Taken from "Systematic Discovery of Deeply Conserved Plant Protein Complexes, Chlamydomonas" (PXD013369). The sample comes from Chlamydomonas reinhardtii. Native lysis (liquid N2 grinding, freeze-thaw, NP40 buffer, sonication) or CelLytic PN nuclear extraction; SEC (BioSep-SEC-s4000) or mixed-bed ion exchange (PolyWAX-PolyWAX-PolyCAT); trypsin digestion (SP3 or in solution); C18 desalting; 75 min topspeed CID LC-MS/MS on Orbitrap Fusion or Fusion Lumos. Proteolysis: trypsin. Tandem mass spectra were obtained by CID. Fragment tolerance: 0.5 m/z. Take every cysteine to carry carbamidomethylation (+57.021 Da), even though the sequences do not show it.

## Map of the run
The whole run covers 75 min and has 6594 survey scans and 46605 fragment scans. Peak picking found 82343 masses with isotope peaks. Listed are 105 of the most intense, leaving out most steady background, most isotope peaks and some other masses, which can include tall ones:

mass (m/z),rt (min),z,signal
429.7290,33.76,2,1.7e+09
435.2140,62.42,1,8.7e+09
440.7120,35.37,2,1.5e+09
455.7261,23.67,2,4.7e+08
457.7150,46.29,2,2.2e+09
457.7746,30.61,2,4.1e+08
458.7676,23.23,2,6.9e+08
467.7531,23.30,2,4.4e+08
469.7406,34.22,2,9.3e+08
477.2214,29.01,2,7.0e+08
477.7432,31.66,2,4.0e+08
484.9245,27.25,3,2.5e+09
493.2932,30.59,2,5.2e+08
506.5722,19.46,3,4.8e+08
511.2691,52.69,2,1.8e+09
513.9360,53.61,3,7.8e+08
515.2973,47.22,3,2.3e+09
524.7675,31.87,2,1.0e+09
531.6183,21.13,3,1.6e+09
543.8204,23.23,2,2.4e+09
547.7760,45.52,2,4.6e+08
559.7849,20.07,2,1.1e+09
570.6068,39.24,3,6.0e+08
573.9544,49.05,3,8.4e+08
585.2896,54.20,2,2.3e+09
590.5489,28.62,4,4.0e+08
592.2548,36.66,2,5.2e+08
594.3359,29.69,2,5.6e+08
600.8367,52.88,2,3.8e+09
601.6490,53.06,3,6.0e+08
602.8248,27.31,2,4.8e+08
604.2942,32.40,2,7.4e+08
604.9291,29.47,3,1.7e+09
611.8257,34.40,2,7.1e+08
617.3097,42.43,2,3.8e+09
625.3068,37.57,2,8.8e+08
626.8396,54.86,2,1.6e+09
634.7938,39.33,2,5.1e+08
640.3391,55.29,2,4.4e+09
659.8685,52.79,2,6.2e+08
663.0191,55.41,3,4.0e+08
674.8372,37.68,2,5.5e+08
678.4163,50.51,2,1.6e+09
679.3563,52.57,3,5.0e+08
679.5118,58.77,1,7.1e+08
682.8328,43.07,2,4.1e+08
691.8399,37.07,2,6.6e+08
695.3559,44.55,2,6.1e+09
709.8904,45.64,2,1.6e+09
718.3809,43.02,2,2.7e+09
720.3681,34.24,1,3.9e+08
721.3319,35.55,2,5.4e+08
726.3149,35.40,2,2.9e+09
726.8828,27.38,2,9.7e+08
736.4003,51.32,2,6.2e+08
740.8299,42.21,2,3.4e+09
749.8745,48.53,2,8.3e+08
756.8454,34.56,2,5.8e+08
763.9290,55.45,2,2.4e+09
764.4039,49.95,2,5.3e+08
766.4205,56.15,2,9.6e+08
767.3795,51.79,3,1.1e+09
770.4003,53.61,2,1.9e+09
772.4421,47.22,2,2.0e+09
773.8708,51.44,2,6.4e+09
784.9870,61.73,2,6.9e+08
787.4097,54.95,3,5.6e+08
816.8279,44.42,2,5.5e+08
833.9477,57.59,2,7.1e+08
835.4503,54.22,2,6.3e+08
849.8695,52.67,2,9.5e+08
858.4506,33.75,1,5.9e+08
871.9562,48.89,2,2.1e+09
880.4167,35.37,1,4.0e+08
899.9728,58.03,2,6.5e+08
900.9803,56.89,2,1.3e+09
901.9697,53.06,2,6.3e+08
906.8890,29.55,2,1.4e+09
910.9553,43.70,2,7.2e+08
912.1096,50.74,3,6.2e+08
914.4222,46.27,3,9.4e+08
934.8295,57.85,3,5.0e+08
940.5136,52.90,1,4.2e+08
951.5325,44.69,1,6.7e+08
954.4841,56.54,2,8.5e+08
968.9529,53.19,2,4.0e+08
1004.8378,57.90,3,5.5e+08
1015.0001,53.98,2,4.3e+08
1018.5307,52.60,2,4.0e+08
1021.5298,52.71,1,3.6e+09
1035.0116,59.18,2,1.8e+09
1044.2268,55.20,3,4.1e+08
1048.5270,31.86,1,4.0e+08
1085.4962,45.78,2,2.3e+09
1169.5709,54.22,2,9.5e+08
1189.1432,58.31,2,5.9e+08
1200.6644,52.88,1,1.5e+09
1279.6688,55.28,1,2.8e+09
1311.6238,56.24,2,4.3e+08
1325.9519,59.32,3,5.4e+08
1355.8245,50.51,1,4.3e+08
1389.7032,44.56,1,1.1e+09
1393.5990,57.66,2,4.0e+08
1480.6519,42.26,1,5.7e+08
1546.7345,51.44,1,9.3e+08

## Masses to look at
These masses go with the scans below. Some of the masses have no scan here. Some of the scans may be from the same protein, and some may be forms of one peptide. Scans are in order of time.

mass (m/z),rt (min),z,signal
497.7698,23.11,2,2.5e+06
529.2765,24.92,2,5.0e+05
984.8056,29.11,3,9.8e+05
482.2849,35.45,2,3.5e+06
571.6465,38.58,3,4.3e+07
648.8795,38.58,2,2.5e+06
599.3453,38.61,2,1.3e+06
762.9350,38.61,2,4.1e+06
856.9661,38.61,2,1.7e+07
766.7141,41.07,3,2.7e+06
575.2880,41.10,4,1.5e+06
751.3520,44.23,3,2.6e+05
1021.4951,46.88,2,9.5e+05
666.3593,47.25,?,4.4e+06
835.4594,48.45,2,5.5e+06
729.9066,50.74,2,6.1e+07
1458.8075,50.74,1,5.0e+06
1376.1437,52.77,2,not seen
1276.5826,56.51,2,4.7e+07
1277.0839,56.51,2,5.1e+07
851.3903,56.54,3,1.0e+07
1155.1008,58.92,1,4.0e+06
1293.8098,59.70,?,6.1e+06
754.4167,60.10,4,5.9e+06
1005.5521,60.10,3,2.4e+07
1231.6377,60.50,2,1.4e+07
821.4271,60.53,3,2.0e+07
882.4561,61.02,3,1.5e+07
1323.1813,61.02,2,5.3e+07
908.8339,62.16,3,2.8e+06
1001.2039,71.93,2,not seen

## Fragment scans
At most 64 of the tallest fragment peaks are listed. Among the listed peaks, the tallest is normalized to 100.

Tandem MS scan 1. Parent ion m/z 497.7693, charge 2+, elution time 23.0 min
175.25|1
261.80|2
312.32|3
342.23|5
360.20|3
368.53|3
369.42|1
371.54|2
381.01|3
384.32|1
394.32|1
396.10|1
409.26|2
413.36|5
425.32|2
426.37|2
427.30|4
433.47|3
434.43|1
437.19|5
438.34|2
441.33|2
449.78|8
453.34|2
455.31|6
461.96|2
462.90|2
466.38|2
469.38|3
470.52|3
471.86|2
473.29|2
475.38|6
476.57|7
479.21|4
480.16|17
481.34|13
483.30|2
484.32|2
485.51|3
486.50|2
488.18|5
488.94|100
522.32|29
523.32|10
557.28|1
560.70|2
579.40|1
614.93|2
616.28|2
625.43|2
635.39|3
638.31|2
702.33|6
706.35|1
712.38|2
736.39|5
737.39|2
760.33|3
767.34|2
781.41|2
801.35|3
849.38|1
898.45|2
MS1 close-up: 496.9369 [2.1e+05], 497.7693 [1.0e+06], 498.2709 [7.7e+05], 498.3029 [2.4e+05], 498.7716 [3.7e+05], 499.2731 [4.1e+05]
Identified fragments:
| m/z | ion |
|---|---|
| 312.32 | y2+ +HR |
| 522.32 | y4+ +PI |
| 635.39 | y5+ +L |
| 736.39 | y6+ +T |
| 360.20 | b3+ +EET |
| 473.29 | b4+ +L |
| 342.23 | b3-H2O+ |
| 455.31 | b4-H2O+ |
| 488.94 | prec-H2O++ |
| 523.32 | y4+ M+1 |
| 737.39 | y6+ M+1 |
Best match: EETLPIHR
Match probability: 0.99
Close rivals: nothing close

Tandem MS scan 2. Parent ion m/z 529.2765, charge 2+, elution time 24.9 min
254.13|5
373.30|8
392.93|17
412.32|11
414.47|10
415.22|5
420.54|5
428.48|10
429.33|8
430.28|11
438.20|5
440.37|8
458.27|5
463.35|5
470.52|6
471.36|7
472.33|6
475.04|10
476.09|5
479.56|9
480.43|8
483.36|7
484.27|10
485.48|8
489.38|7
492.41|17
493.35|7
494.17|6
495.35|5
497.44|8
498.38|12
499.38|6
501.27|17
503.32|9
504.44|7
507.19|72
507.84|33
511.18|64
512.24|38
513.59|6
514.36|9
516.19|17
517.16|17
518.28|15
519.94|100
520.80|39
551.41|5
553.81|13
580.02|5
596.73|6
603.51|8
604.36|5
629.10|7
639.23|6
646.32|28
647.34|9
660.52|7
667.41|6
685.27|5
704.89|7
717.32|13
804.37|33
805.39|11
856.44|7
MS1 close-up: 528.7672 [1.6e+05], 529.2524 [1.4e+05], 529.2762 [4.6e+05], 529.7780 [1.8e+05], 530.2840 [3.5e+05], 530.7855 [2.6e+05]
Identified fragments:
| m/z | ion |
|---|---|
| 373.30 | y3+ +TPR |
| 646.32 | y5+ +IC |
| 717.32 | y6+ +A |
| 804.37 | y7+ +S |
| 412.32 | b5+ |
| 685.27 | b7+ +IC |
| 516.19 | y4-NH3+ |
| 507.19 | b6-H2O+ |
| 667.41 | b7-H2O+ |
| 519.94 | prec-H2O++ |
| 647.34 | y5+ M+1 |
| 805.39 | y7+ M+1 |
Best match: GPVSAICTPR
Match probability: 0.90
Close rivals: nothing close

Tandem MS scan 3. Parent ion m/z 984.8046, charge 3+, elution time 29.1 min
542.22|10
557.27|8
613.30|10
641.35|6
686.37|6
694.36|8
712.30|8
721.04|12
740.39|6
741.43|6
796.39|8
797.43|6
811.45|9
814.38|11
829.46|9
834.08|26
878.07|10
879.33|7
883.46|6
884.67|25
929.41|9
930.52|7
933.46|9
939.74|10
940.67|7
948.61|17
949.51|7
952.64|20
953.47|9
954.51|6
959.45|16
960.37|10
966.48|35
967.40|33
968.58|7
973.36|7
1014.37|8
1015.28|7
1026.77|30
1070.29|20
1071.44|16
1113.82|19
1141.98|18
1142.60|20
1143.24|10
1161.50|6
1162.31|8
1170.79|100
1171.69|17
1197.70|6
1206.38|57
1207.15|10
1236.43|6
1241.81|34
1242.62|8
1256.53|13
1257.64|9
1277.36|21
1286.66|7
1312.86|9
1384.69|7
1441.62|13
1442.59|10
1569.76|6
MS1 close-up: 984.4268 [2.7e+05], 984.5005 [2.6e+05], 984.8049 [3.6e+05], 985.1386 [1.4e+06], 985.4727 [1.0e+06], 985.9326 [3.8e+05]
Identified fragments:
| m/z | ion |
|---|---|
| 1569.76 | y17+ |
| 834.08 | y18++ +P |
| 884.67 | y19++ +T |
| 948.61 | y20++ +Q |
| 1026.77 | y22++ +GV |
| 1070.29 | y23++ +S |
| 1113.82 | y24++ +S |
| 1141.98 | y25++ +G |
| 1170.79 | y26++ +G |
| 1206.38 | y27++ +A |
| 1241.81 | y28++ +A |
| 1277.36 | y29++ +A |
| 1312.86 | y30++ +A |
| 542.22 | b7+ |
| 613.30 | b8+ +A |
| 814.38 | b11+ +GGS |
| 1286.66 | b16+ |
| 959.45 | y11-H2O+ |
| 883.46 | b12-H2O+ |
| 1143.24 | b28-H2O++ |
| 796.39 | b11-H2O+ or b19-H2O++ |
| 960.37 | y11-H2O+ M+1 |
Best match: GAAEAAAAGGSSGVQTPEPAGHTGGAAASTSLSR
Match probability: 0.90
Close rivals: nothing close

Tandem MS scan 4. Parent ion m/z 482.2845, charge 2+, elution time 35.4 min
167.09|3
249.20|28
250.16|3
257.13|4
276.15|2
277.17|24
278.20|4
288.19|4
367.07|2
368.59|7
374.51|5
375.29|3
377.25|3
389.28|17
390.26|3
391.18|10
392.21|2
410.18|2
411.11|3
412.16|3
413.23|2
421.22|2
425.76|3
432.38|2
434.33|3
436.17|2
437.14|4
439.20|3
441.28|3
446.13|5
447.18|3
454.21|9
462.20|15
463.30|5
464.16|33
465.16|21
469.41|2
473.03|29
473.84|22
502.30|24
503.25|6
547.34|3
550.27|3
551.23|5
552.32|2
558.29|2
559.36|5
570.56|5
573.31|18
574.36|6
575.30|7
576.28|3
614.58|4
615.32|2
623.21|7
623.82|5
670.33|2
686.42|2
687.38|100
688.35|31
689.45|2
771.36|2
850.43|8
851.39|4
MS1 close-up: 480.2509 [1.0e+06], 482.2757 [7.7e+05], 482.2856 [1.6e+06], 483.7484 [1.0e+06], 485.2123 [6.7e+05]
Identified fragments:
| m/z | ion |
|---|---|
| 288.19 | y2+ +IR |
| 389.28 | y3+ +T |
| 502.30 | y4+ +L |
| 573.31 | y5+ +A |
| 687.38 | y6+ +N |
| 850.43 | y7+ +Y |
| 277.17 | b2+ +IY |
| 391.18 | b3+ +N |
| 462.20 | b4+ +A |
| 575.30 | b5+ +L |
| 670.33 | y6-NH3+ |
| 558.29 | b5-NH3+ |
| 771.36 | b7-H2O+ |
| 249.20 | a2+ |
| 547.34 | a5+ |
| 473.03 | prec-H2O++ |
| 390.26 | y3+ M+1 |
| 392.21 | b3+ M+1 |
| 463.30 | b4+ M+1 |
| 503.25 | y4+ M+1 |
| 574.36 | y5+ M+1 |
| 576.28 | b5+ M+1 |
| 688.35 | y6+ M+1 |
| 851.39 | y7+ M+1 |
Best match: IYNALTIR
Match probability: 0.99
Close rivals: nothing close

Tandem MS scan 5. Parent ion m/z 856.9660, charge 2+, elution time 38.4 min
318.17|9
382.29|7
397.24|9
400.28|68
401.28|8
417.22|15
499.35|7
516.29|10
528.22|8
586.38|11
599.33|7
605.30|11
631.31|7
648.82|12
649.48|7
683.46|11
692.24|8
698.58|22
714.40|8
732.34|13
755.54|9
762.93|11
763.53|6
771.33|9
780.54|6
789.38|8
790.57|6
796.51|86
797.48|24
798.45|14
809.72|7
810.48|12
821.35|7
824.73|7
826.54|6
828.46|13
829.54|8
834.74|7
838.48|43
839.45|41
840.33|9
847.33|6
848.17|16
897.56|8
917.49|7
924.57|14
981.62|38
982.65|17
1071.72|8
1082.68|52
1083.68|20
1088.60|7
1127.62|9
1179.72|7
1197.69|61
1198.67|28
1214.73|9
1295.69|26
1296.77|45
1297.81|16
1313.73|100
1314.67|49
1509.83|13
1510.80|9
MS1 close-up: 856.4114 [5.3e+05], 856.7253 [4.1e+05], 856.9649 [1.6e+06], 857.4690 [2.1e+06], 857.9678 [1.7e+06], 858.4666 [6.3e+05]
Identified fragments:
| m/z | ion |
|---|---|
| 400.28 | y4+ |
| 499.35 | y5+ +V |
| 586.38 | y6+ +S |
| 796.51 | y8+ +PL |
| 924.57 | y9+ +K |
| 981.62 | y10+ +G |
| 1082.68 | y11+ +T |
| 1197.69 | y12+ +D |
| 1296.77 | y13+ +V |
| 698.58 | y14++ +V |
| 762.93 | y15++ +E |
| 828.46 | y16++ +M |
| 318.17 | b3+ +GME |
| 417.22 | b4+ +V |
| 516.29 | b5+ +V |
| 631.31 | b6+ +D |
| 732.34 | b7+ +T |
| 789.38 | b8+ +G |
| 917.49 | b9+ +K |
| 1127.62 | b11+ +PL |
| 1214.73 | b12+ +S |
| 1313.73 | b13+ +V |
| 1509.83 | b15+ +PV |
| 755.54 | b15++ |
| 382.29 | y4-H2O+ |
| 1179.72 | y12-H2O+ |
| 714.40 | b7-H2O+ |
| 771.33 | b8-H2O+ |
| 1295.69 | b13-H2O+ |
| 848.17 | prec-H2O++ |
| 401.28 | y4+ M+1 |
| 797.48 | y8+ M+1 |
| 982.65 | y10+ M+1 |
| 1083.68 | y11+ M+1 |
| 1198.67 | y12+ M+1 |
| 1297.81 | y13+ M+1 |
| 1314.67 | b13+ M+1 |
| 1510.80 | b15+ M+1 |
Best match: GMEVVDTGKPLSVPVGK
Match probability: 0.99
Close rivals: nothing close

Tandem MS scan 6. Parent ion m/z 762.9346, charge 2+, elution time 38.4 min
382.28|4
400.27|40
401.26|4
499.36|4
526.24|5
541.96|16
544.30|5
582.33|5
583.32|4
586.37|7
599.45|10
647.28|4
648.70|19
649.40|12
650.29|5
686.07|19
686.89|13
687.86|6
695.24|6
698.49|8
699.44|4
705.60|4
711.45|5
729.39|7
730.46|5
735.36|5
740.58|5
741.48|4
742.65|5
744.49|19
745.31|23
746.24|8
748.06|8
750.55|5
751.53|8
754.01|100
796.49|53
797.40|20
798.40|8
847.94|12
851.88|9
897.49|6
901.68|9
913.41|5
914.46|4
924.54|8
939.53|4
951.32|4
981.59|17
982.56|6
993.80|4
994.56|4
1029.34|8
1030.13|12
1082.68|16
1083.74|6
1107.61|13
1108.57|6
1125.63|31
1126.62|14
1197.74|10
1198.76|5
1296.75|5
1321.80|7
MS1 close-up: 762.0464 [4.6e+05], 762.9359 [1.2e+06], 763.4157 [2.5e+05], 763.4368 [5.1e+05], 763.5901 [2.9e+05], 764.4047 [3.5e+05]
Relative to scan 5, this peptide measures about 188.06 Da lighter. The two peak together, so the shorter may have broken off the longer in the ion source. The peaks in common include scan 5's y6+, y8+, y9+, y10+, y11+, y12+, y13+ and y14++. Shifted by that mass: that scan's b7+ to 544.30 (b5+ here), b9+ to 729.39 (b7+ here), b11+ to 939.53 (b9+ here), b13+ to 1125.63 (b11+ here), b15+ to 1321.80 (b13+ here).
Identified fragments:
| m/z | ion |
|---|---|
| 400.27 | y4+ |
| 499.36 | y5+ +V |
| 586.37 | y6+ +S |
| 796.49 | y8+ +PL |
| 924.54 | y9+ +K |
| 981.59 | y10+ +G |
| 1082.68 | y11+ +T |
| 541.96 | y11++ |
| 1197.74 | y12+ +D |
| 599.45 | y12++ |
| 1296.75 | y13+ +V |
| 698.49 | y14++ +V |
| 544.30 | b5+ |
| 729.39 | b7+ +GK |
| 939.53 | b9+ +PL |
| 1125.63 | b11+ +SV |
| 1321.80 | b13+ +PV |
| 382.28 | y4-H2O+ |
| 526.24 | b5-H2O+ |
| 711.45 | b7-H2O+ |
| 1107.61 | b11-H2O+ |
| 754.01 | prec-H2O++ |
| 401.26 | y4+ M+1 |
| 797.40 | y8+ M+1 |
| 982.56 | y10+ M+1 |
| 1083.74 | y11+ M+1 |
| 1126.62 | b11+ M+1 |
| 1198.76 | y12+ M+1 |
Best match: EVVDTGKPLSVPVGK
Match probability: 0.99
Close rivals: nothing close

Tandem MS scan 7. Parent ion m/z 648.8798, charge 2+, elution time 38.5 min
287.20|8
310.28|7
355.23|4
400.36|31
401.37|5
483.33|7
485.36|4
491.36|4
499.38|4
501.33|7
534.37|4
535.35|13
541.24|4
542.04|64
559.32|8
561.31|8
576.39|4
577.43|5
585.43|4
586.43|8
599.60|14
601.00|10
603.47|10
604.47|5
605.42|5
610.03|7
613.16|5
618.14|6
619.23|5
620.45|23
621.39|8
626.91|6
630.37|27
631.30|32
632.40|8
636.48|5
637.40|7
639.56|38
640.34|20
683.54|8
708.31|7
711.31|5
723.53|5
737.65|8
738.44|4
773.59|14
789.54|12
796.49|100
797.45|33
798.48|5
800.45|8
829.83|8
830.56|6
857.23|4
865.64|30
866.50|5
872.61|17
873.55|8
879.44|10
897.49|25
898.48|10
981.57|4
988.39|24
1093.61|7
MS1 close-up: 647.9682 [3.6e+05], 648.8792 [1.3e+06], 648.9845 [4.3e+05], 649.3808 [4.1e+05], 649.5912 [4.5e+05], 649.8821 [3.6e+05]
Compared with scan 6, the neutral mass is about 228.11 Da lighter. The two peak together, so the shorter may have broken off the longer in the ion source. Recurring here: that scan's y4+, y5+, y6+, y8+, y10+, y11++ and y12++. Shifted by that mass: scan 6's b7+ to 501.33 (b5+ here), b9+ to 711.31 (b7+ here), b11+ to 897.49 (b9+ here), b13+ to 1093.61 (b11+ here).
Identified fragments:
| m/z | ion |
|---|---|
| 400.36 | y4+ |
| 499.38 | y5+ +V |
| 586.43 | y6+ +S |
| 796.49 | y8+ +PL |
| 981.57 | y10+ +GK |
| 491.36 | y10++ |
| 542.04 | y11++ +T |
| 599.60 | y12++ +D |
| 501.33 | b5+ |
| 711.31 | b7+ +PL |
| 897.49 | b9+ +SV |
| 1093.61 | b11+ +PV |
| 355.23 | b4-H2O+ |
| 483.33 | b5-H2O+ |
| 879.44 | b9-H2O+ |
| 639.56 | prec-H2O++ |
| 401.37 | y4+ M+1 |
| 797.45 | y8+ M+1 |
| 898.48 | b9+ M+1 |
Best match: VDTGKPLSVPVGK
Match probability: 0.99
Close rivals: nothing close

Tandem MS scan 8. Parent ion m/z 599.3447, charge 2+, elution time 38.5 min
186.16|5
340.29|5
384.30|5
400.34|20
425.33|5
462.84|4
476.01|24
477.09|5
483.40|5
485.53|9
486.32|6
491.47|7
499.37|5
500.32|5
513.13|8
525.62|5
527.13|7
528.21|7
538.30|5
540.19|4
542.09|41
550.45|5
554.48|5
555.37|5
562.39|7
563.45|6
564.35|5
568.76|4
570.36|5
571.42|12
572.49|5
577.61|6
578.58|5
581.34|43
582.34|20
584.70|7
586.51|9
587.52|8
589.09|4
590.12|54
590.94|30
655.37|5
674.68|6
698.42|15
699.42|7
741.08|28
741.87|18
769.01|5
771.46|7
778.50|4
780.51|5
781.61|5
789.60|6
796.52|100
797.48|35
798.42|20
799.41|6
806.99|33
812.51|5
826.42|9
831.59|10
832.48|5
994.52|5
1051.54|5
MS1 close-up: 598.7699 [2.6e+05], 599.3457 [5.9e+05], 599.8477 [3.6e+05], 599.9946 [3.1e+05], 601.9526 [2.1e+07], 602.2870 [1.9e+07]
Relative to scan 7, the neutral mass is about 99.07 Da lighter. The two peak together, so the shorter may have broken off the longer in the ion source. Shared peaks include scan 7's y4+, y6+, y8+, y10++ and y11++. Moved by the same mass: scan 7's b11+ to 994.52 (b10+ here).
Identified fragments:
| m/z | ion |
|---|---|
| 400.34 | y4+ |
| 586.51 | y6+ +SV |
| 796.52 | y8+ +PL |
| 462.84 | y9++ +K |
| 491.47 | y10++ +G |
| 542.09 | y11++ +T |
| 994.52 | b10+ |
| 1051.54 | b11+ +G |
| 186.16 | y2-H2O+ |
| 778.50 | y8-H2O+ |
| 384.30 | b4-H2O+ |
| 780.51 | b8-H2O+ |
| 590.12 | prec-H2O++ |
| 797.48 | y8+ M+1 |
Best match: DTGKPLSVPVGK
Match probability: 0.99
Close rivals: nothing close

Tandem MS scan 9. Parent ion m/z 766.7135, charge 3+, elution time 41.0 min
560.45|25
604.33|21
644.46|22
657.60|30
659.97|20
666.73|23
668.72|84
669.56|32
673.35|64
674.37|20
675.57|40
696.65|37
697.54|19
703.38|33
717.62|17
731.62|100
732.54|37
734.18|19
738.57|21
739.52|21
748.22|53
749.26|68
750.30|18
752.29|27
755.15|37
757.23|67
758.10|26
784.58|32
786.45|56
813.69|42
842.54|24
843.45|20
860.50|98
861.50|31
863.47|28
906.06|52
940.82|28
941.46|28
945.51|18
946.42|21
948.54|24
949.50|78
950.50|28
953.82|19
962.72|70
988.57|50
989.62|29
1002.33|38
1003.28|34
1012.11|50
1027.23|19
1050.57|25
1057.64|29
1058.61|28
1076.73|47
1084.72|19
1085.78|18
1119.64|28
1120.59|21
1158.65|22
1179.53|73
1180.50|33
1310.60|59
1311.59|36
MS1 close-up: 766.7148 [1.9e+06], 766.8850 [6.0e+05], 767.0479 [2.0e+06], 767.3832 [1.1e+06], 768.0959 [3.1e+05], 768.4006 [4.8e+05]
Identified fragments:
| m/z | ion |
|---|---|
| 644.46 | y6+ |
| 731.62 | y7+ +S |
| 860.50 | y8+ +E |
| 988.57 | y9+ +K |
| 1119.64 | y10+ +M |
| 560.45 | y10++ |
| 675.57 | y12++ +TE |
| 757.23 | y13++ +Y |
| 813.69 | y14++ +L |
| 673.35 | b6+ |
| 786.45 | b7+ +L |
| 949.50 | b8+ +Y |
| 1050.57 | b9+ +T |
| 1179.53 | b10+ +E |
| 1310.60 | b11+ +M |
| 784.58 | b13++ +KE |
| 906.06 | b16++ +SGV |
| 962.72 | b17++ +I |
| 1012.11 | b18++ +V |
| 1076.73 | b19++ +E |
| 842.54 | y8-H2O+ |
| 674.37 | b6+ M+1 |
| 732.54 | y7+ M+1 |
| 861.50 | y8+ M+1 |
| 950.50 | b8+ M+1 |
| 989.62 | y9+ M+1 |
| 1120.59 | y10+ M+1 |
| 1180.50 | b10+ M+1 |
| 1311.59 | b11+ M+1 |
Best match: TREGNDLYTEMKESGVIVEK
Match probability: 0.99
Close rivals: nothing close

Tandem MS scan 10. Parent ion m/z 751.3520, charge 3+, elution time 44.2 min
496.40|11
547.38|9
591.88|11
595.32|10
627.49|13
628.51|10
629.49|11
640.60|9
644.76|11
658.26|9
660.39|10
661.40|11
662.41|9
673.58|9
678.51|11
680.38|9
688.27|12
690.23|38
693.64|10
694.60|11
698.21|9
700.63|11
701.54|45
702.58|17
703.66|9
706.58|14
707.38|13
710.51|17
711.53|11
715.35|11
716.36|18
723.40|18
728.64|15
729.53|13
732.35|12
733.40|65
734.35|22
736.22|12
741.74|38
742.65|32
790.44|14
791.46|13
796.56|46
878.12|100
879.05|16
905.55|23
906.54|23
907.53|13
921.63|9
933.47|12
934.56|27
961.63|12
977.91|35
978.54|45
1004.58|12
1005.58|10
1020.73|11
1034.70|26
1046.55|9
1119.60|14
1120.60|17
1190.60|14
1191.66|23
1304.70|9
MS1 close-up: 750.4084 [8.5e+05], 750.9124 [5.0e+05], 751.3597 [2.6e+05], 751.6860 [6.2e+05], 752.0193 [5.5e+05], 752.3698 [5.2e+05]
Identified fragments:
| m/z | ion |
|---|---|
| 629.49 | y13++ |
| 796.56 | y16++ +SCS |
| 878.12 | y17++ +Y |
| 934.56 | y18++ +L |
| 977.91 | y19++ +S |
| 1034.70 | y20++ +I |
| 690.23 | y20+++ |
| 661.40 | b6+ |
| 640.60 | b13++ |
| 688.27 | y5-NH3+ |
Best match: ALISLYSCSGGVAGPGGDHDYR
Match probability: 0.90
Close rivals: nothing close

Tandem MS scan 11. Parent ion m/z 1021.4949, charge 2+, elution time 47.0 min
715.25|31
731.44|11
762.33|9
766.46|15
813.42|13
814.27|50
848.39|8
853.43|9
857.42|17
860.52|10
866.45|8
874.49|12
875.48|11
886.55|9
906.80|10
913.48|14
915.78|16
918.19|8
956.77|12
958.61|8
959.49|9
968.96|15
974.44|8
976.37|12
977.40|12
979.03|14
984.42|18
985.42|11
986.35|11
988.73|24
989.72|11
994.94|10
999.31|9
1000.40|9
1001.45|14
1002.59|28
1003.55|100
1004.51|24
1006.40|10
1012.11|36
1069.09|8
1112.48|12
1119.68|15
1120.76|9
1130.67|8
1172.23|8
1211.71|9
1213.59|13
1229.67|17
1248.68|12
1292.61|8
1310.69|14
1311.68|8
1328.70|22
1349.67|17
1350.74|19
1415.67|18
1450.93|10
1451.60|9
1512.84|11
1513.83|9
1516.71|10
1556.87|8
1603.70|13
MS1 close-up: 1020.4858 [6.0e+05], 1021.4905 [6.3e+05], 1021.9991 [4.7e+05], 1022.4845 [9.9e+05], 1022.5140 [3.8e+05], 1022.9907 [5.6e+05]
Identified fragments:
| m/z | ion |
|---|---|
| 731.44 | y7+ |
| 860.52 | y8+ +E |
| 988.73 | y9+ +K |
| 1119.68 | y10+ +M |
| 1248.68 | y11+ +E |
| 1349.67 | y12+ +T |
| 1512.84 | y13+ +Y |
| 956.77 | y17++ |
| 1310.69 | b11+ |
| 1292.61 | b11-H2O+ |
| 1012.11 | prec-H2O++ |
| 989.72 | y9+ M+1 |
| 1120.76 | y10+ M+1 |
| 1311.68 | b11+ M+1 |
| 1513.83 | y13+ M+1 |
Best match: EGNDLYTEMKESGVIVEK selected as M+1
Match probability: 0.99
Close rivals: nothing close

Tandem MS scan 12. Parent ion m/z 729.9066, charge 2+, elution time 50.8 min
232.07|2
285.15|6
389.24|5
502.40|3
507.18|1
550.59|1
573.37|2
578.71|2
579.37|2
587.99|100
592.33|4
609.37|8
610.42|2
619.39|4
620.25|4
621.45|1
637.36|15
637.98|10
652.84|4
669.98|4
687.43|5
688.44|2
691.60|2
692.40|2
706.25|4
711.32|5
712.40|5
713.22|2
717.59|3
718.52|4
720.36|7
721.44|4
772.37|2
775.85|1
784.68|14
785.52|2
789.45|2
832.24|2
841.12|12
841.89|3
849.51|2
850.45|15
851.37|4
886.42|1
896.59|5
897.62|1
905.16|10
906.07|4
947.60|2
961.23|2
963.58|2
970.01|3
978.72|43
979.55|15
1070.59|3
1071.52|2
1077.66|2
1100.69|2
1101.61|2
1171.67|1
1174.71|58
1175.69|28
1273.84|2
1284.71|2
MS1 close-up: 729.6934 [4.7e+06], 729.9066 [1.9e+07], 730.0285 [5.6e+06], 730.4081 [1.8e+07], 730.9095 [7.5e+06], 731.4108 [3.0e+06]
Against scan 4, this peptide measures about 495.24 Da heavier. Shared peaks include scan 4's y3+, y4+, y5+, y6+ and y7+. Moved by the same mass: that scan's b2+ to 772.37 (b7+ here), b3+ to 886.42 (b8+ here), b5+ to 1070.59 (b10+ here).
Identified fragments:
| m/z | ion |
|---|---|
| 389.24 | y3+ +TIR |
| 502.40 | y4+ +L |
| 573.37 | y5+ +A |
| 687.43 | y6+ +N |
| 850.45 | y7+ +Y |
| 963.58 | y8+ +I |
| 1077.66 | y9+ +N |
| 1174.71 | y10+ +P |
| 587.99 | y10++ |
| 1273.84 | y11+ +V |
| 637.36 | y11++ |
| 285.15 | b3+ +GQV |
| 609.37 | b6+ +PNI |
| 772.37 | b7+ +Y |
| 886.42 | b8+ +N |
| 1070.59 | b10+ +AL |
| 1284.71 | b12+ +TI |
| 692.40 | y12-H2O++ |
| 592.33 | b6-NH3+ |
| 610.42 | b6+ M+1 |
| 688.44 | y6+ M+1 |
| 851.37 | y7+ M+1 |
| 1071.52 | b10+ M+1 |
| 1175.69 | y10+ M+1 |
Best match: GQVPNIYNALTIR
Match probability: 0.99
Close rivals: nothing close

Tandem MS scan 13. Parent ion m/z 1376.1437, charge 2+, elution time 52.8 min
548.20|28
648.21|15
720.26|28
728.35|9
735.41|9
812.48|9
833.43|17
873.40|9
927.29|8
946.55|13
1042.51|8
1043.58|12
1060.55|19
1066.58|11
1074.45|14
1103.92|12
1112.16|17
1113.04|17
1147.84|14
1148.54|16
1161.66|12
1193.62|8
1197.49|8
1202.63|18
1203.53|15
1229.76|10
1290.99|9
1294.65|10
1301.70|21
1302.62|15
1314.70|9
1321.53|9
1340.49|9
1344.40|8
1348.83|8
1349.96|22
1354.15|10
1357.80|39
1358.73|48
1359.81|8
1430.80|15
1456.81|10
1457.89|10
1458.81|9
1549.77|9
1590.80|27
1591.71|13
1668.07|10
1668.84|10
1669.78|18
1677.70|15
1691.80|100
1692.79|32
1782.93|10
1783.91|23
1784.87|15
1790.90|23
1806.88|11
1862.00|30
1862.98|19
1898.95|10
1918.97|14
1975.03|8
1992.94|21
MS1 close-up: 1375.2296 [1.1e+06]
Identified fragments:
| m/z | ion |
|---|---|
| 548.20 | y4+ |
| 720.26 | y6+ +GD |
| 833.43 | y7+ +L |
| 946.55 | y8+ +L |
| 1074.45 | y9+ +Q |
| 1202.63 | y10+ +Q |
| 1301.70 | y11+ +V |
| 1430.80 | y12+ +E |
| 1590.80 | y13+ +C |
| 1691.80 | y14+ +T |
| 1790.90 | y15+ +V |
| 1862.00 | y16+ +A |
| 1992.94 | y17+ +M |
| 1112.16 | y19++ +TE |
| 1060.55 | b11+ |
| 1161.66 | b12+ +T |
| 1321.53 | b13+ +C |
| 1549.77 | b15+ +EV |
| 1677.70 | b16+ +Q |
| 1918.97 | b18+ +QL |
| 873.40 | b9-NH3+ |
| 1042.51 | b11-H2O+ |
| 1043.58 | b11-NH3+ |
| 1203.53 | y10+ M+1 |
| 1302.62 | y11+ M+1 |
| 1591.71 | y13+ M+1 |
| 1692.79 | y14+ M+1 |
| 1862.98 | y16+ M+1 |
Best match: AKNSAGTEMAVTCEVQQLLGDNCVR
Match probability: 0.99
Close rivals: nothing close

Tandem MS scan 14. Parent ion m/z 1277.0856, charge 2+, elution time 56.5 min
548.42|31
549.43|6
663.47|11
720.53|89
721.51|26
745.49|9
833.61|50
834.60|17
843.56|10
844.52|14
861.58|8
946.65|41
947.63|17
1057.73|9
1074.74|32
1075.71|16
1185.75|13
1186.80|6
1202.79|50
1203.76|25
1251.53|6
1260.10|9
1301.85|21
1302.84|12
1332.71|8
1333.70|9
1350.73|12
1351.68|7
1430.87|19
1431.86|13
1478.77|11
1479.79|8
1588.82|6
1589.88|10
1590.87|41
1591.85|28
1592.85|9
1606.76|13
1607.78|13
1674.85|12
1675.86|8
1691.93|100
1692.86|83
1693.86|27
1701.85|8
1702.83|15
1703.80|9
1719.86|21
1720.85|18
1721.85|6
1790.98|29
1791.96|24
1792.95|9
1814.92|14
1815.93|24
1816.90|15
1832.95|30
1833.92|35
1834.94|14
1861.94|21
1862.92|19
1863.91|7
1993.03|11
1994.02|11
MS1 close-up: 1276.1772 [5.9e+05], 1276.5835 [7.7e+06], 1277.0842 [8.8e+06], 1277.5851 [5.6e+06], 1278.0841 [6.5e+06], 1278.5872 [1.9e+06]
Identified fragments:
| m/z | ion |
|---|---|
| 548.42 | y4+ |
| 663.47 | y5+ +D |
| 720.53 | y6+ +G |
| 833.61 | y7+ +L |
| 946.65 | y8+ +L |
| 1074.74 | y9+ +Q |
| 1202.79 | y10+ +Q |
| 1301.85 | y11+ +V |
| 1430.87 | y12+ +E |
| 1590.87 | y13+ +C |
| 1691.93 | y14+ +T |
| 1790.98 | y15+ +V |
| 1861.94 | y16+ +A |
| 1993.03 | y17+ +M |
| 861.58 | b9+ |
| 1251.53 | b12+ +TCE |
| 1350.73 | b13+ +V |
| 1478.77 | b14+ +Q |
| 1606.76 | b15+ +Q |
| 1719.86 | b16+ +L |
| 1832.95 | b17+ +L |
| 1057.73 | y9-NH3+ |
| 1185.75 | y10-NH3+ |
| 1674.85 | y14-NH3+ |
| 745.49 | b8-NH3+ |
| 843.56 | b9-H2O+ |
| 844.52 | b9-NH3+ |
| 1332.71 | b13-H2O+ |
| 1333.70 | b13-NH3+ |
| 1588.82 | b15-H2O+ |
| 1589.88 | b15-NH3+ |
| 1701.85 | b16-H2O+ |
| 1702.83 | b16-NH3+ |
| 1814.92 | b17-H2O+ |
| 1815.93 | b17-NH3+ |
| 549.43 | y4+ M+1 |
| 721.51 | y6+ M+1 |
| 834.60 | y7+ M+1 |
| 947.63 | y8+ M+1 |
| 1075.71 | y9+ M+1 |
| 1186.80 | y10-NH3+ M+1 |
| 1203.76 | y10+ M+1 |
| 1302.84 | y11+ M+1 |
| 1351.68 | b13+ M+1 |
| 1431.86 | y12+ M+1 |
| 1479.79 | b14+ M+1 |
| 1591.85 | y13+ M+1 |
| 1607.78 | b15+ M+1 |
| 1675.86 | y14-NH3+ M+1 |
| 1692.86 | y14+ M+1 |
| 1703.80 | b16-NH3+ M+1 |
| 1720.85 | b16+ M+1 |
| 1791.96 | y15+ M+1 |
| 1816.90 | b17-NH3+ M+1 |
| 1833.92 | b17+ M+1 |
| 1862.92 | y16+ M+1 |
| 1994.02 | y17+ M+1 |
Best match: NSAGTEMAVTCEVQQLLGDNCVR selected as M+1
Match probability: 0.99
Close rivals: nothing close

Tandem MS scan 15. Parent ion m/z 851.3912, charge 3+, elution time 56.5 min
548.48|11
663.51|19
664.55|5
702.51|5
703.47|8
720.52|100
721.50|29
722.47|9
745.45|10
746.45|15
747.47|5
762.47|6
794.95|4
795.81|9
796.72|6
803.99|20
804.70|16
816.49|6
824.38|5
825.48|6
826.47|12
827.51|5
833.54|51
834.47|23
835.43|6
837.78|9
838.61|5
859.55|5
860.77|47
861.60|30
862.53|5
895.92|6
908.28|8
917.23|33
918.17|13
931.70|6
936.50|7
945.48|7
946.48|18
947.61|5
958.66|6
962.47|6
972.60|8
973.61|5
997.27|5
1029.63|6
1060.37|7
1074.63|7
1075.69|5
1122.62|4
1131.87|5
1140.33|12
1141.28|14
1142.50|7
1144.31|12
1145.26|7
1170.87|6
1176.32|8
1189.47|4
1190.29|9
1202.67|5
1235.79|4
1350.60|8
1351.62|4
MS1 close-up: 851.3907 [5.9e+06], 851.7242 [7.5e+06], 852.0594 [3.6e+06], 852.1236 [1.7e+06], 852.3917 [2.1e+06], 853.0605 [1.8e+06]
Relative to scan 13, the neutral mass is about 199.12 Da lighter. The peaks in common include scan 13's y4+, y6+, y7+ and y9+. Shifted by that mass: scan 13's b13+ to 1122.62 (b11+ here).
Identified fragments:
| m/z | ion |
|---|---|
| 548.48 | y4+ |
| 663.51 | y5+ +D |
| 720.52 | y6+ +G |
| 833.54 | y7+ +L |
| 1074.63 | y9+ +QL |
| 931.70 | y16++ |
| 997.27 | y17++ +M |
| 1176.32 | y21++ |
| 762.47 | b8+ |
| 1122.62 | b11+ +VTC |
| 803.99 | b15++ |
| 860.77 | b16++ +L |
| 917.23 | b17++ +L |
| 1140.33 | b21++ |
| 702.51 | y6-H2O+ |
| 703.47 | y6-NH3+ |
| 837.78 | y14-H2O++ |
| 745.45 | b8-NH3+ |
| 908.28 | b17-H2O++ |
| 664.55 | y5+ M+1 |
| 721.50 | y6+ M+1 |
| 834.47 | y7+ M+1 |
| 1075.69 | y9+ M+1 |
Best match: NSAGTEMAVTCEVQQLLGDNCVR
Match probability: 0.99
Close rivals: nothing close

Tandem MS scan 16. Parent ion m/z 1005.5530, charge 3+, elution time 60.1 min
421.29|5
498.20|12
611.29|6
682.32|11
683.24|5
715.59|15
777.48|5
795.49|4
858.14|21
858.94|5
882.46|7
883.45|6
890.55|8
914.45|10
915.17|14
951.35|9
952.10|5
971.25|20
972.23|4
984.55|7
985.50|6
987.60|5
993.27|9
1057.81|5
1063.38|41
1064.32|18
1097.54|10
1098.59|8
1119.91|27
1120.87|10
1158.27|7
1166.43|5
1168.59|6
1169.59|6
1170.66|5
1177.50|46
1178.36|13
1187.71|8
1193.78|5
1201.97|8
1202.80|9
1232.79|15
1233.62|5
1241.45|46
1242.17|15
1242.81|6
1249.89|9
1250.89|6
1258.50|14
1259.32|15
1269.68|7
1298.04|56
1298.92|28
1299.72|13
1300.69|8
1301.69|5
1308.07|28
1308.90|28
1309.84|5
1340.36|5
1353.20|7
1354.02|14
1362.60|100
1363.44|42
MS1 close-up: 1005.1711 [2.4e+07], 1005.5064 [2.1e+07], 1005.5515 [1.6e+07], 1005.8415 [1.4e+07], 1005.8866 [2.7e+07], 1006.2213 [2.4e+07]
Identified fragments:
| m/z | ion |
|---|---|
| 715.59 | y12++ |
| 971.25 | y17++ |
| 1063.38 | y19++ +IA |
| 1119.91 | y20++ +I |
| 1177.50 | y21++ +D |
| 1241.45 | y22++ +Q |
| 1298.04 | y23++ +L |
| 1362.60 | y24++ +E |
| 951.35 | y25+++ +K |
| 421.29 | b3+ +YKE |
| 777.48 | b6+ +LQD |
| 890.55 | b7+ +I |
| 858.14 | y15++ or b15++ |
| 914.45 | y16++ or b16++ |
Best match: YKELQDIIAILGLDELSEEDRLIVAR
Match probability: 0.90
Close rivals: nothing close

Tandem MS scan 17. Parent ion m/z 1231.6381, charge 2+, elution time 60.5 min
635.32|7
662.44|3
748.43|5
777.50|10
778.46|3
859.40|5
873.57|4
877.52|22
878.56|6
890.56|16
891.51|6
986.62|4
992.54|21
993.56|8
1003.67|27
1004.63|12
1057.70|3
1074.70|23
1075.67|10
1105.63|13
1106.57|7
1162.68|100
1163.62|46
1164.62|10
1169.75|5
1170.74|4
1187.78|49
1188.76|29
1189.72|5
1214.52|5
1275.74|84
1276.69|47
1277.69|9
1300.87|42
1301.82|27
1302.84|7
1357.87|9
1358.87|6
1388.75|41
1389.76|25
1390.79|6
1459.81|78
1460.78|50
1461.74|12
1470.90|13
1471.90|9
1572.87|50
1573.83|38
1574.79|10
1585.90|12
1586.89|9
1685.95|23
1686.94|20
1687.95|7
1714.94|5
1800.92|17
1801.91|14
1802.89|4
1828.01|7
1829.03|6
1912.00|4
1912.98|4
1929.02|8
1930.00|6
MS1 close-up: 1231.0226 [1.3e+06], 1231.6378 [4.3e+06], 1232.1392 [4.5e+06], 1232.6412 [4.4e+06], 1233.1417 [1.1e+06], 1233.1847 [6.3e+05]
Identified fragments:
| m/z | ion |
|---|---|
| 635.32 | y5+ |
| 748.43 | y6+ +L |
| 877.52 | y7+ +E |
| 992.54 | y8+ +D |
| 1105.63 | y9+ +L |
| 1162.68 | y10+ +G |
| 1275.74 | y11+ +L |
| 1388.75 | y12+ +I |
| 1459.81 | y13+ +A |
| 1572.87 | y14+ +I |
| 1685.95 | y15+ +I |
| 1800.92 | y16+ +D |
| 1929.02 | y17+ +Q |
| 662.44 | b5+ |
| 777.50 | b6+ +D |
| 890.56 | b7+ +I |
| 1003.67 | b8+ +I |
| 1074.70 | b9+ +A |
| 1187.78 | b10+ +I |
| 1300.87 | b11+ +L |
| 1357.87 | b12+ +G |
| 1470.90 | b13+ +L |
| 1585.90 | b14+ +D |
| 1714.94 | b15+ +E |
| 1828.01 | b16+ +L |
| 859.40 | y7-H2O+ |
| 1912.00 | y17-NH3+ |
| 873.57 | b7-NH3+ |
| 986.62 | b8-NH3+ |
| 1057.70 | b9-NH3+ |
| 1169.75 | b10-H2O+ |
| 778.46 | b6+ M+1 |
| 878.56 | y7+ M+1 |
| 891.51 | b7+ M+1 |
| 993.56 | y8+ M+1 |
| 1004.63 | b8+ M+1 |
| 1075.67 | b9+ M+1 |
| 1106.57 | y9+ M+1 |
| 1163.62 | y10+ M+1 |
| 1188.76 | b10+ M+1 |
| 1276.69 | y11+ M+1 |
| 1301.82 | b11+ M+1 |
| 1358.87 | b12+ M+1 |
| 1389.76 | y12+ M+1 |
| 1460.78 | y13+ M+1 |
| 1471.90 | b13+ M+1 |
| 1573.83 | y14+ M+1 |
| 1586.89 | b14+ M+1 |
| 1686.94 | y15+ M+1 |
| 1801.91 | y16+ M+1 |
| 1829.03 | b16+ M+1 |
| 1912.98 | y17-NH3+ M+1 |
| 1930.00 | y17+ M+1 |
Best match: YKELQDIIAILGLDELSEEDR
Match probability: 0.99
Close rivals: nothing close

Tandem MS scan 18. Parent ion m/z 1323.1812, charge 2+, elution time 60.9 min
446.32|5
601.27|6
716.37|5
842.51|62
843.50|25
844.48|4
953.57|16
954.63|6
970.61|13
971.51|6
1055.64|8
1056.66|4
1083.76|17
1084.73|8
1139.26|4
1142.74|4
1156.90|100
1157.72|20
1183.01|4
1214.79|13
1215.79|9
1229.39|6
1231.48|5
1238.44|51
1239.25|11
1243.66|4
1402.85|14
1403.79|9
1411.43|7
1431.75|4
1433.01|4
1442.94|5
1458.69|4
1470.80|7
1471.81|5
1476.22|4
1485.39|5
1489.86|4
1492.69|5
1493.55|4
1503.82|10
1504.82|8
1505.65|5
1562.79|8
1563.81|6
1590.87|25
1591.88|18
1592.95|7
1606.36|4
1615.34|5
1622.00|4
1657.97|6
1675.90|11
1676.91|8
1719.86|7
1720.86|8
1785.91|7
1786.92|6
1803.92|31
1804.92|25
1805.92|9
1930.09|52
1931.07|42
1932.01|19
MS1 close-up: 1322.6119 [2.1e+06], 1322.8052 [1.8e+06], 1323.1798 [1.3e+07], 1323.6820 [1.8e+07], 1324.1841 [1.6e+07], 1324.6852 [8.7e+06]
Identified fragments:
| m/z | ion |
|---|---|
| 446.32 | y4+ |
| 842.51 | y7+ +PWI |
| 970.61 | y8+ +Q |
| 1083.76 | y9+ +L |
| 1214.79 | y10+ +M |
| 1402.85 | y12+ +ST |
| 1503.82 | y13+ +T |
| 1590.87 | y14+ +S |
| 1719.86 | y15+ +E |
| 1930.09 | y17+ +PL |
| 1156.90 | y21++ |
| 1238.44 | y22++ +Y |
| 601.27 | b6+ |
| 716.37 | b7+ +D |
| 1055.64 | b10+ +PLE |
| 1142.74 | b11+ +S |
| 1243.66 | b12+ +T |
| 1431.75 | b14+ +ST |
| 1562.79 | b15+ +M |
| 1675.90 | b16+ +L |
| 1803.92 | b17+ +Q |
| 953.57 | y8-NH3+ |
| 1657.97 | b16-H2O+ |
| 1785.91 | b17-H2O+ |
| 843.50 | y7+ M+1 |
| 954.63 | y8-NH3+ M+1 |
| 971.51 | y8+ M+1 |
| 1056.66 | b10+ M+1 |
| 1084.73 | y9+ M+1 |
| 1215.79 | y10+ M+1 |
| 1403.79 | y12+ M+1 |
| 1504.82 | y13+ M+1 |
| 1563.81 | b15+ M+1 |
| 1591.88 | y14+ M+1 |
| 1676.91 | b16+ M+1 |
| 1720.86 | y15+ M+1 |
| 1804.92 | b17+ M+1 |
| 1931.07 | y17+ M+1 |
Best match: GIYPAVDPLESTSTMLQPWILGEK
Match probability: 0.99
Close rivals: nothing close

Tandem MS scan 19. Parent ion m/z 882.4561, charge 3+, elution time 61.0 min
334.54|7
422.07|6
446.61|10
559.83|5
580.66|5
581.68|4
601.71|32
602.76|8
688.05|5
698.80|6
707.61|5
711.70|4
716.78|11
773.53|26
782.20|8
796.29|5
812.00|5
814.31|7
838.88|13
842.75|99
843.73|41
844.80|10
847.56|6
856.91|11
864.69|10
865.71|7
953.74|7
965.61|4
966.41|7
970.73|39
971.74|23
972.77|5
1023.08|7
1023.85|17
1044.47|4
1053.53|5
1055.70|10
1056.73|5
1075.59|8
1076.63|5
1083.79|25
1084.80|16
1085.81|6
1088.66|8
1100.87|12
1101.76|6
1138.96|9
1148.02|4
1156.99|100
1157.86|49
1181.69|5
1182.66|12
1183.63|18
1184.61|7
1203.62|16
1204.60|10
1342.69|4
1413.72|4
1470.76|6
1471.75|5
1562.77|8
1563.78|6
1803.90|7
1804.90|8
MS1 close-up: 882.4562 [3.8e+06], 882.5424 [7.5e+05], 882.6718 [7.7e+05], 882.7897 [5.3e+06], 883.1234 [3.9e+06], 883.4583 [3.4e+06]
The same neutral mass as scan 18, at another charge and at about the same time. Recurring here: scan 18's b6+, b10+, y4+, y7+, y8+, y9+ and y21++.
Identified fragments:
| m/z | ion |
|---|---|
| 446.61 | y4+ |
| 842.75 | y7+ +PWI |
| 422.07 | y7++ |
| 970.73 | y8+ +Q |
| 1083.79 | y9+ +L |
| 796.29 | y14++ |
| 965.61 | y17++ +PLE |
| 1156.99 | y21++ |
| 334.54 | b3+ +GIY |
| 601.71 | b6+ +PAV |
| 1055.70 | b10+ |
| 782.20 | b15++ |
| 838.88 | b16++ +L |
| 1044.47 | b19++ +QPW |
| 1100.87 | b20++ +I |
| 953.74 | y8-NH3+ |
| 1148.02 | y21-H2O++ |
| 707.61 | b14-H2O++ |
| 716.78 | b14++ or b7+ |
| 602.76 | b6+ M+1 |
| 843.73 | y7+ M+1 |
| 971.74 | y8+ M+1 |
| 1056.73 | b10+ M+1 |
| 1084.80 | y9+ M+1 |
Best match: GIYPAVDPLESTSTMLQPWILGEK
Match probability: 0.90
Close rivals: nothing close

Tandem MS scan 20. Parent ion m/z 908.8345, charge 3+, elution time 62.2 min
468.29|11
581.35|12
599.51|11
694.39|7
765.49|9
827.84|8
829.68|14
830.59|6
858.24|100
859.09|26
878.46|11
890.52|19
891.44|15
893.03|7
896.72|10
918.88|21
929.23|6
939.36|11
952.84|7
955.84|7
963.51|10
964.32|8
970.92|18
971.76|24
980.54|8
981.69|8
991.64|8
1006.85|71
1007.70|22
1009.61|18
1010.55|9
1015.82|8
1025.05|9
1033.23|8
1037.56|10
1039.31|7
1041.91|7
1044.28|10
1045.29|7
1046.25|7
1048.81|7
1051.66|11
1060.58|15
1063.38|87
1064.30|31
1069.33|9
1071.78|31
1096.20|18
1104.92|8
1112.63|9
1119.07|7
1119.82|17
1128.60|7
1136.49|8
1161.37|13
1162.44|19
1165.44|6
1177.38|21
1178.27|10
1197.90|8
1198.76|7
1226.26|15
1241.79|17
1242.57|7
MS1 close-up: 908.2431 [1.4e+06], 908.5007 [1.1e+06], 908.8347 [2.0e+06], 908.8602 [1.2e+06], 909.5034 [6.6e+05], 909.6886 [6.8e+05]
Identified fragments:
| m/z | ion |
|---|---|
| 829.68 | y14++ |
| 858.24 | y15++ +G |
| 970.92 | y17++ +IL |
| 1006.85 | y18++ +A |
| 1063.38 | y19++ +I |
| 1119.82 | y20++ +I |
| 1177.38 | y21++ +D |
| 1009.61 | b9+ |
| 468.29 | b4-H2O+ |
| 581.35 | b5-H2O+ |
| 694.39 | b6-H2O+ |
| 765.49 | b7-H2O+ |
| 878.46 | b8-H2O+ |
| 991.64 | b9-H2O+ |
| 1010.55 | b9+ M+1 |
Best match: ELQDIIAILGLDELSEEDRLIVAR selected as M+1
Match probability: 0.90
Close rivals: nothing close

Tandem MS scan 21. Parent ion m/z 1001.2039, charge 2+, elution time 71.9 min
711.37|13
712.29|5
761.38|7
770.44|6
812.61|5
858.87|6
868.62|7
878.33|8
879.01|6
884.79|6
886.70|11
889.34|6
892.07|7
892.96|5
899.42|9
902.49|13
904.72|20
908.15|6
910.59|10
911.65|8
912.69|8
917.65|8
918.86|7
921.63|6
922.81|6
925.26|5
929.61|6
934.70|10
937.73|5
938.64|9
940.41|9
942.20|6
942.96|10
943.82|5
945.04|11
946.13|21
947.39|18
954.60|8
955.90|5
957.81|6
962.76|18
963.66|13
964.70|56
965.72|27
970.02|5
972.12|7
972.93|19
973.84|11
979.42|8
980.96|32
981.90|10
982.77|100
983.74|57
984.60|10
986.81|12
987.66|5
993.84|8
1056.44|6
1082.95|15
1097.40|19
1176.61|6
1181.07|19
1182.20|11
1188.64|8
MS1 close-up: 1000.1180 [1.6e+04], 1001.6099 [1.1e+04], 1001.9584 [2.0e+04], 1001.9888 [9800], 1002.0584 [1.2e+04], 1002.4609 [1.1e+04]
Identified fragments: none
Best match: not identified

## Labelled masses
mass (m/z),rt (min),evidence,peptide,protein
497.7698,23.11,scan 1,EETLPIHR,atpB
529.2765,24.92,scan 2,GPVSAICTPR,Flagellar associated protein (A0A2K3DPK4)
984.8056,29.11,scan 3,GAAEAAAAGGSSGVQTPEPAGHTGGAAASTSLSR,Flagellar associated protein (A0A2K3DPK4)
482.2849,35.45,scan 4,IYNALTIR,atpB
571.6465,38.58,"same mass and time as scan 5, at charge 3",GMEVVDTGKPLSVPVGK,atpB
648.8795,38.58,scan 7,VDTGKPLSVPVGK,atpB
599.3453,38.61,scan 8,DTGKPLSVPVGK,atpB
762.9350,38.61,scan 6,EVVDTGKPLSVPVGK,atpB
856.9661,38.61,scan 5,GMEVVDTGKPLSVPVGK,atpB
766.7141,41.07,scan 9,TREGNDLYTEMKESGVIVEK,atpB
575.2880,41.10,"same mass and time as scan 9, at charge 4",TREGNDLYTEMKESGVIVEK,atpB
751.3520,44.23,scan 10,ALISLYSCSGGVAGPGGDHDYR,Flagellar associated protein (A0A2K3DPK4)
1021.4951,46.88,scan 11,EGNDLYTEMKESGVIVEK selected as M+1,atpB
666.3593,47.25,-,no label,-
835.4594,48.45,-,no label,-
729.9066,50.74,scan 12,GQVPNIYNALTIR,atpB
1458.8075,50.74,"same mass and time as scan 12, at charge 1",GQVPNIYNALTIR,atpB
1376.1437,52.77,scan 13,AKNSAGTEMAVTCEVQQLLGDNCVR,atpB
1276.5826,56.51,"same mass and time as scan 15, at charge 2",NSAGTEMAVTCEVQQLLGDNCVR,atpB
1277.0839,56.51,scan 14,NSAGTEMAVTCEVQQLLGDNCVR selected as M+1,atpB
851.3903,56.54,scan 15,NSAGTEMAVTCEVQQLLGDNCVR,atpB
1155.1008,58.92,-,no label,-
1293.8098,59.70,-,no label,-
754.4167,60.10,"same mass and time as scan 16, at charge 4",YKELQDIIAILGLDELSEEDRLIVAR,atpB
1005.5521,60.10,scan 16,YKELQDIIAILGLDELSEEDRLIVAR,atpB
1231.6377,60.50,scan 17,YKELQDIIAILGLDELSEEDR,atpB
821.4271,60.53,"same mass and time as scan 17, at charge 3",YKELQDIIAILGLDELSEEDR,atpB
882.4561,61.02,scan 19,GIYPAVDPLESTSTMLQPWILGEK,atpB
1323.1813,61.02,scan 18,GIYPAVDPLESTSTMLQPWILGEK,atpB
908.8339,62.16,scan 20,ELQDIIAILGLDELSEEDRLIVAR selected as M+1,atpB
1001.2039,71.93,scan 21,no label,-

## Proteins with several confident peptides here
- Scans 1, 4, 5, 6, 7, 8, 9, 11, 12, 13, 14, 15, 16, 17, 18, 19 and 20: 15 peptides of ATP synthase subunit beta, chloroplastic (atpB, P06541). These scans cover residues 28-65, 78-94, 117-124, 196-215, 350-373 and 388-413 of its 481 residues.
- Scans 2, 3 and 10: 3 peptides of Flagellar associated protein (CHLRE_06g280350v5, A0A2K3DPK4). These scans cover residues 89-98, 411-432 and 567-600 of its 886 residues.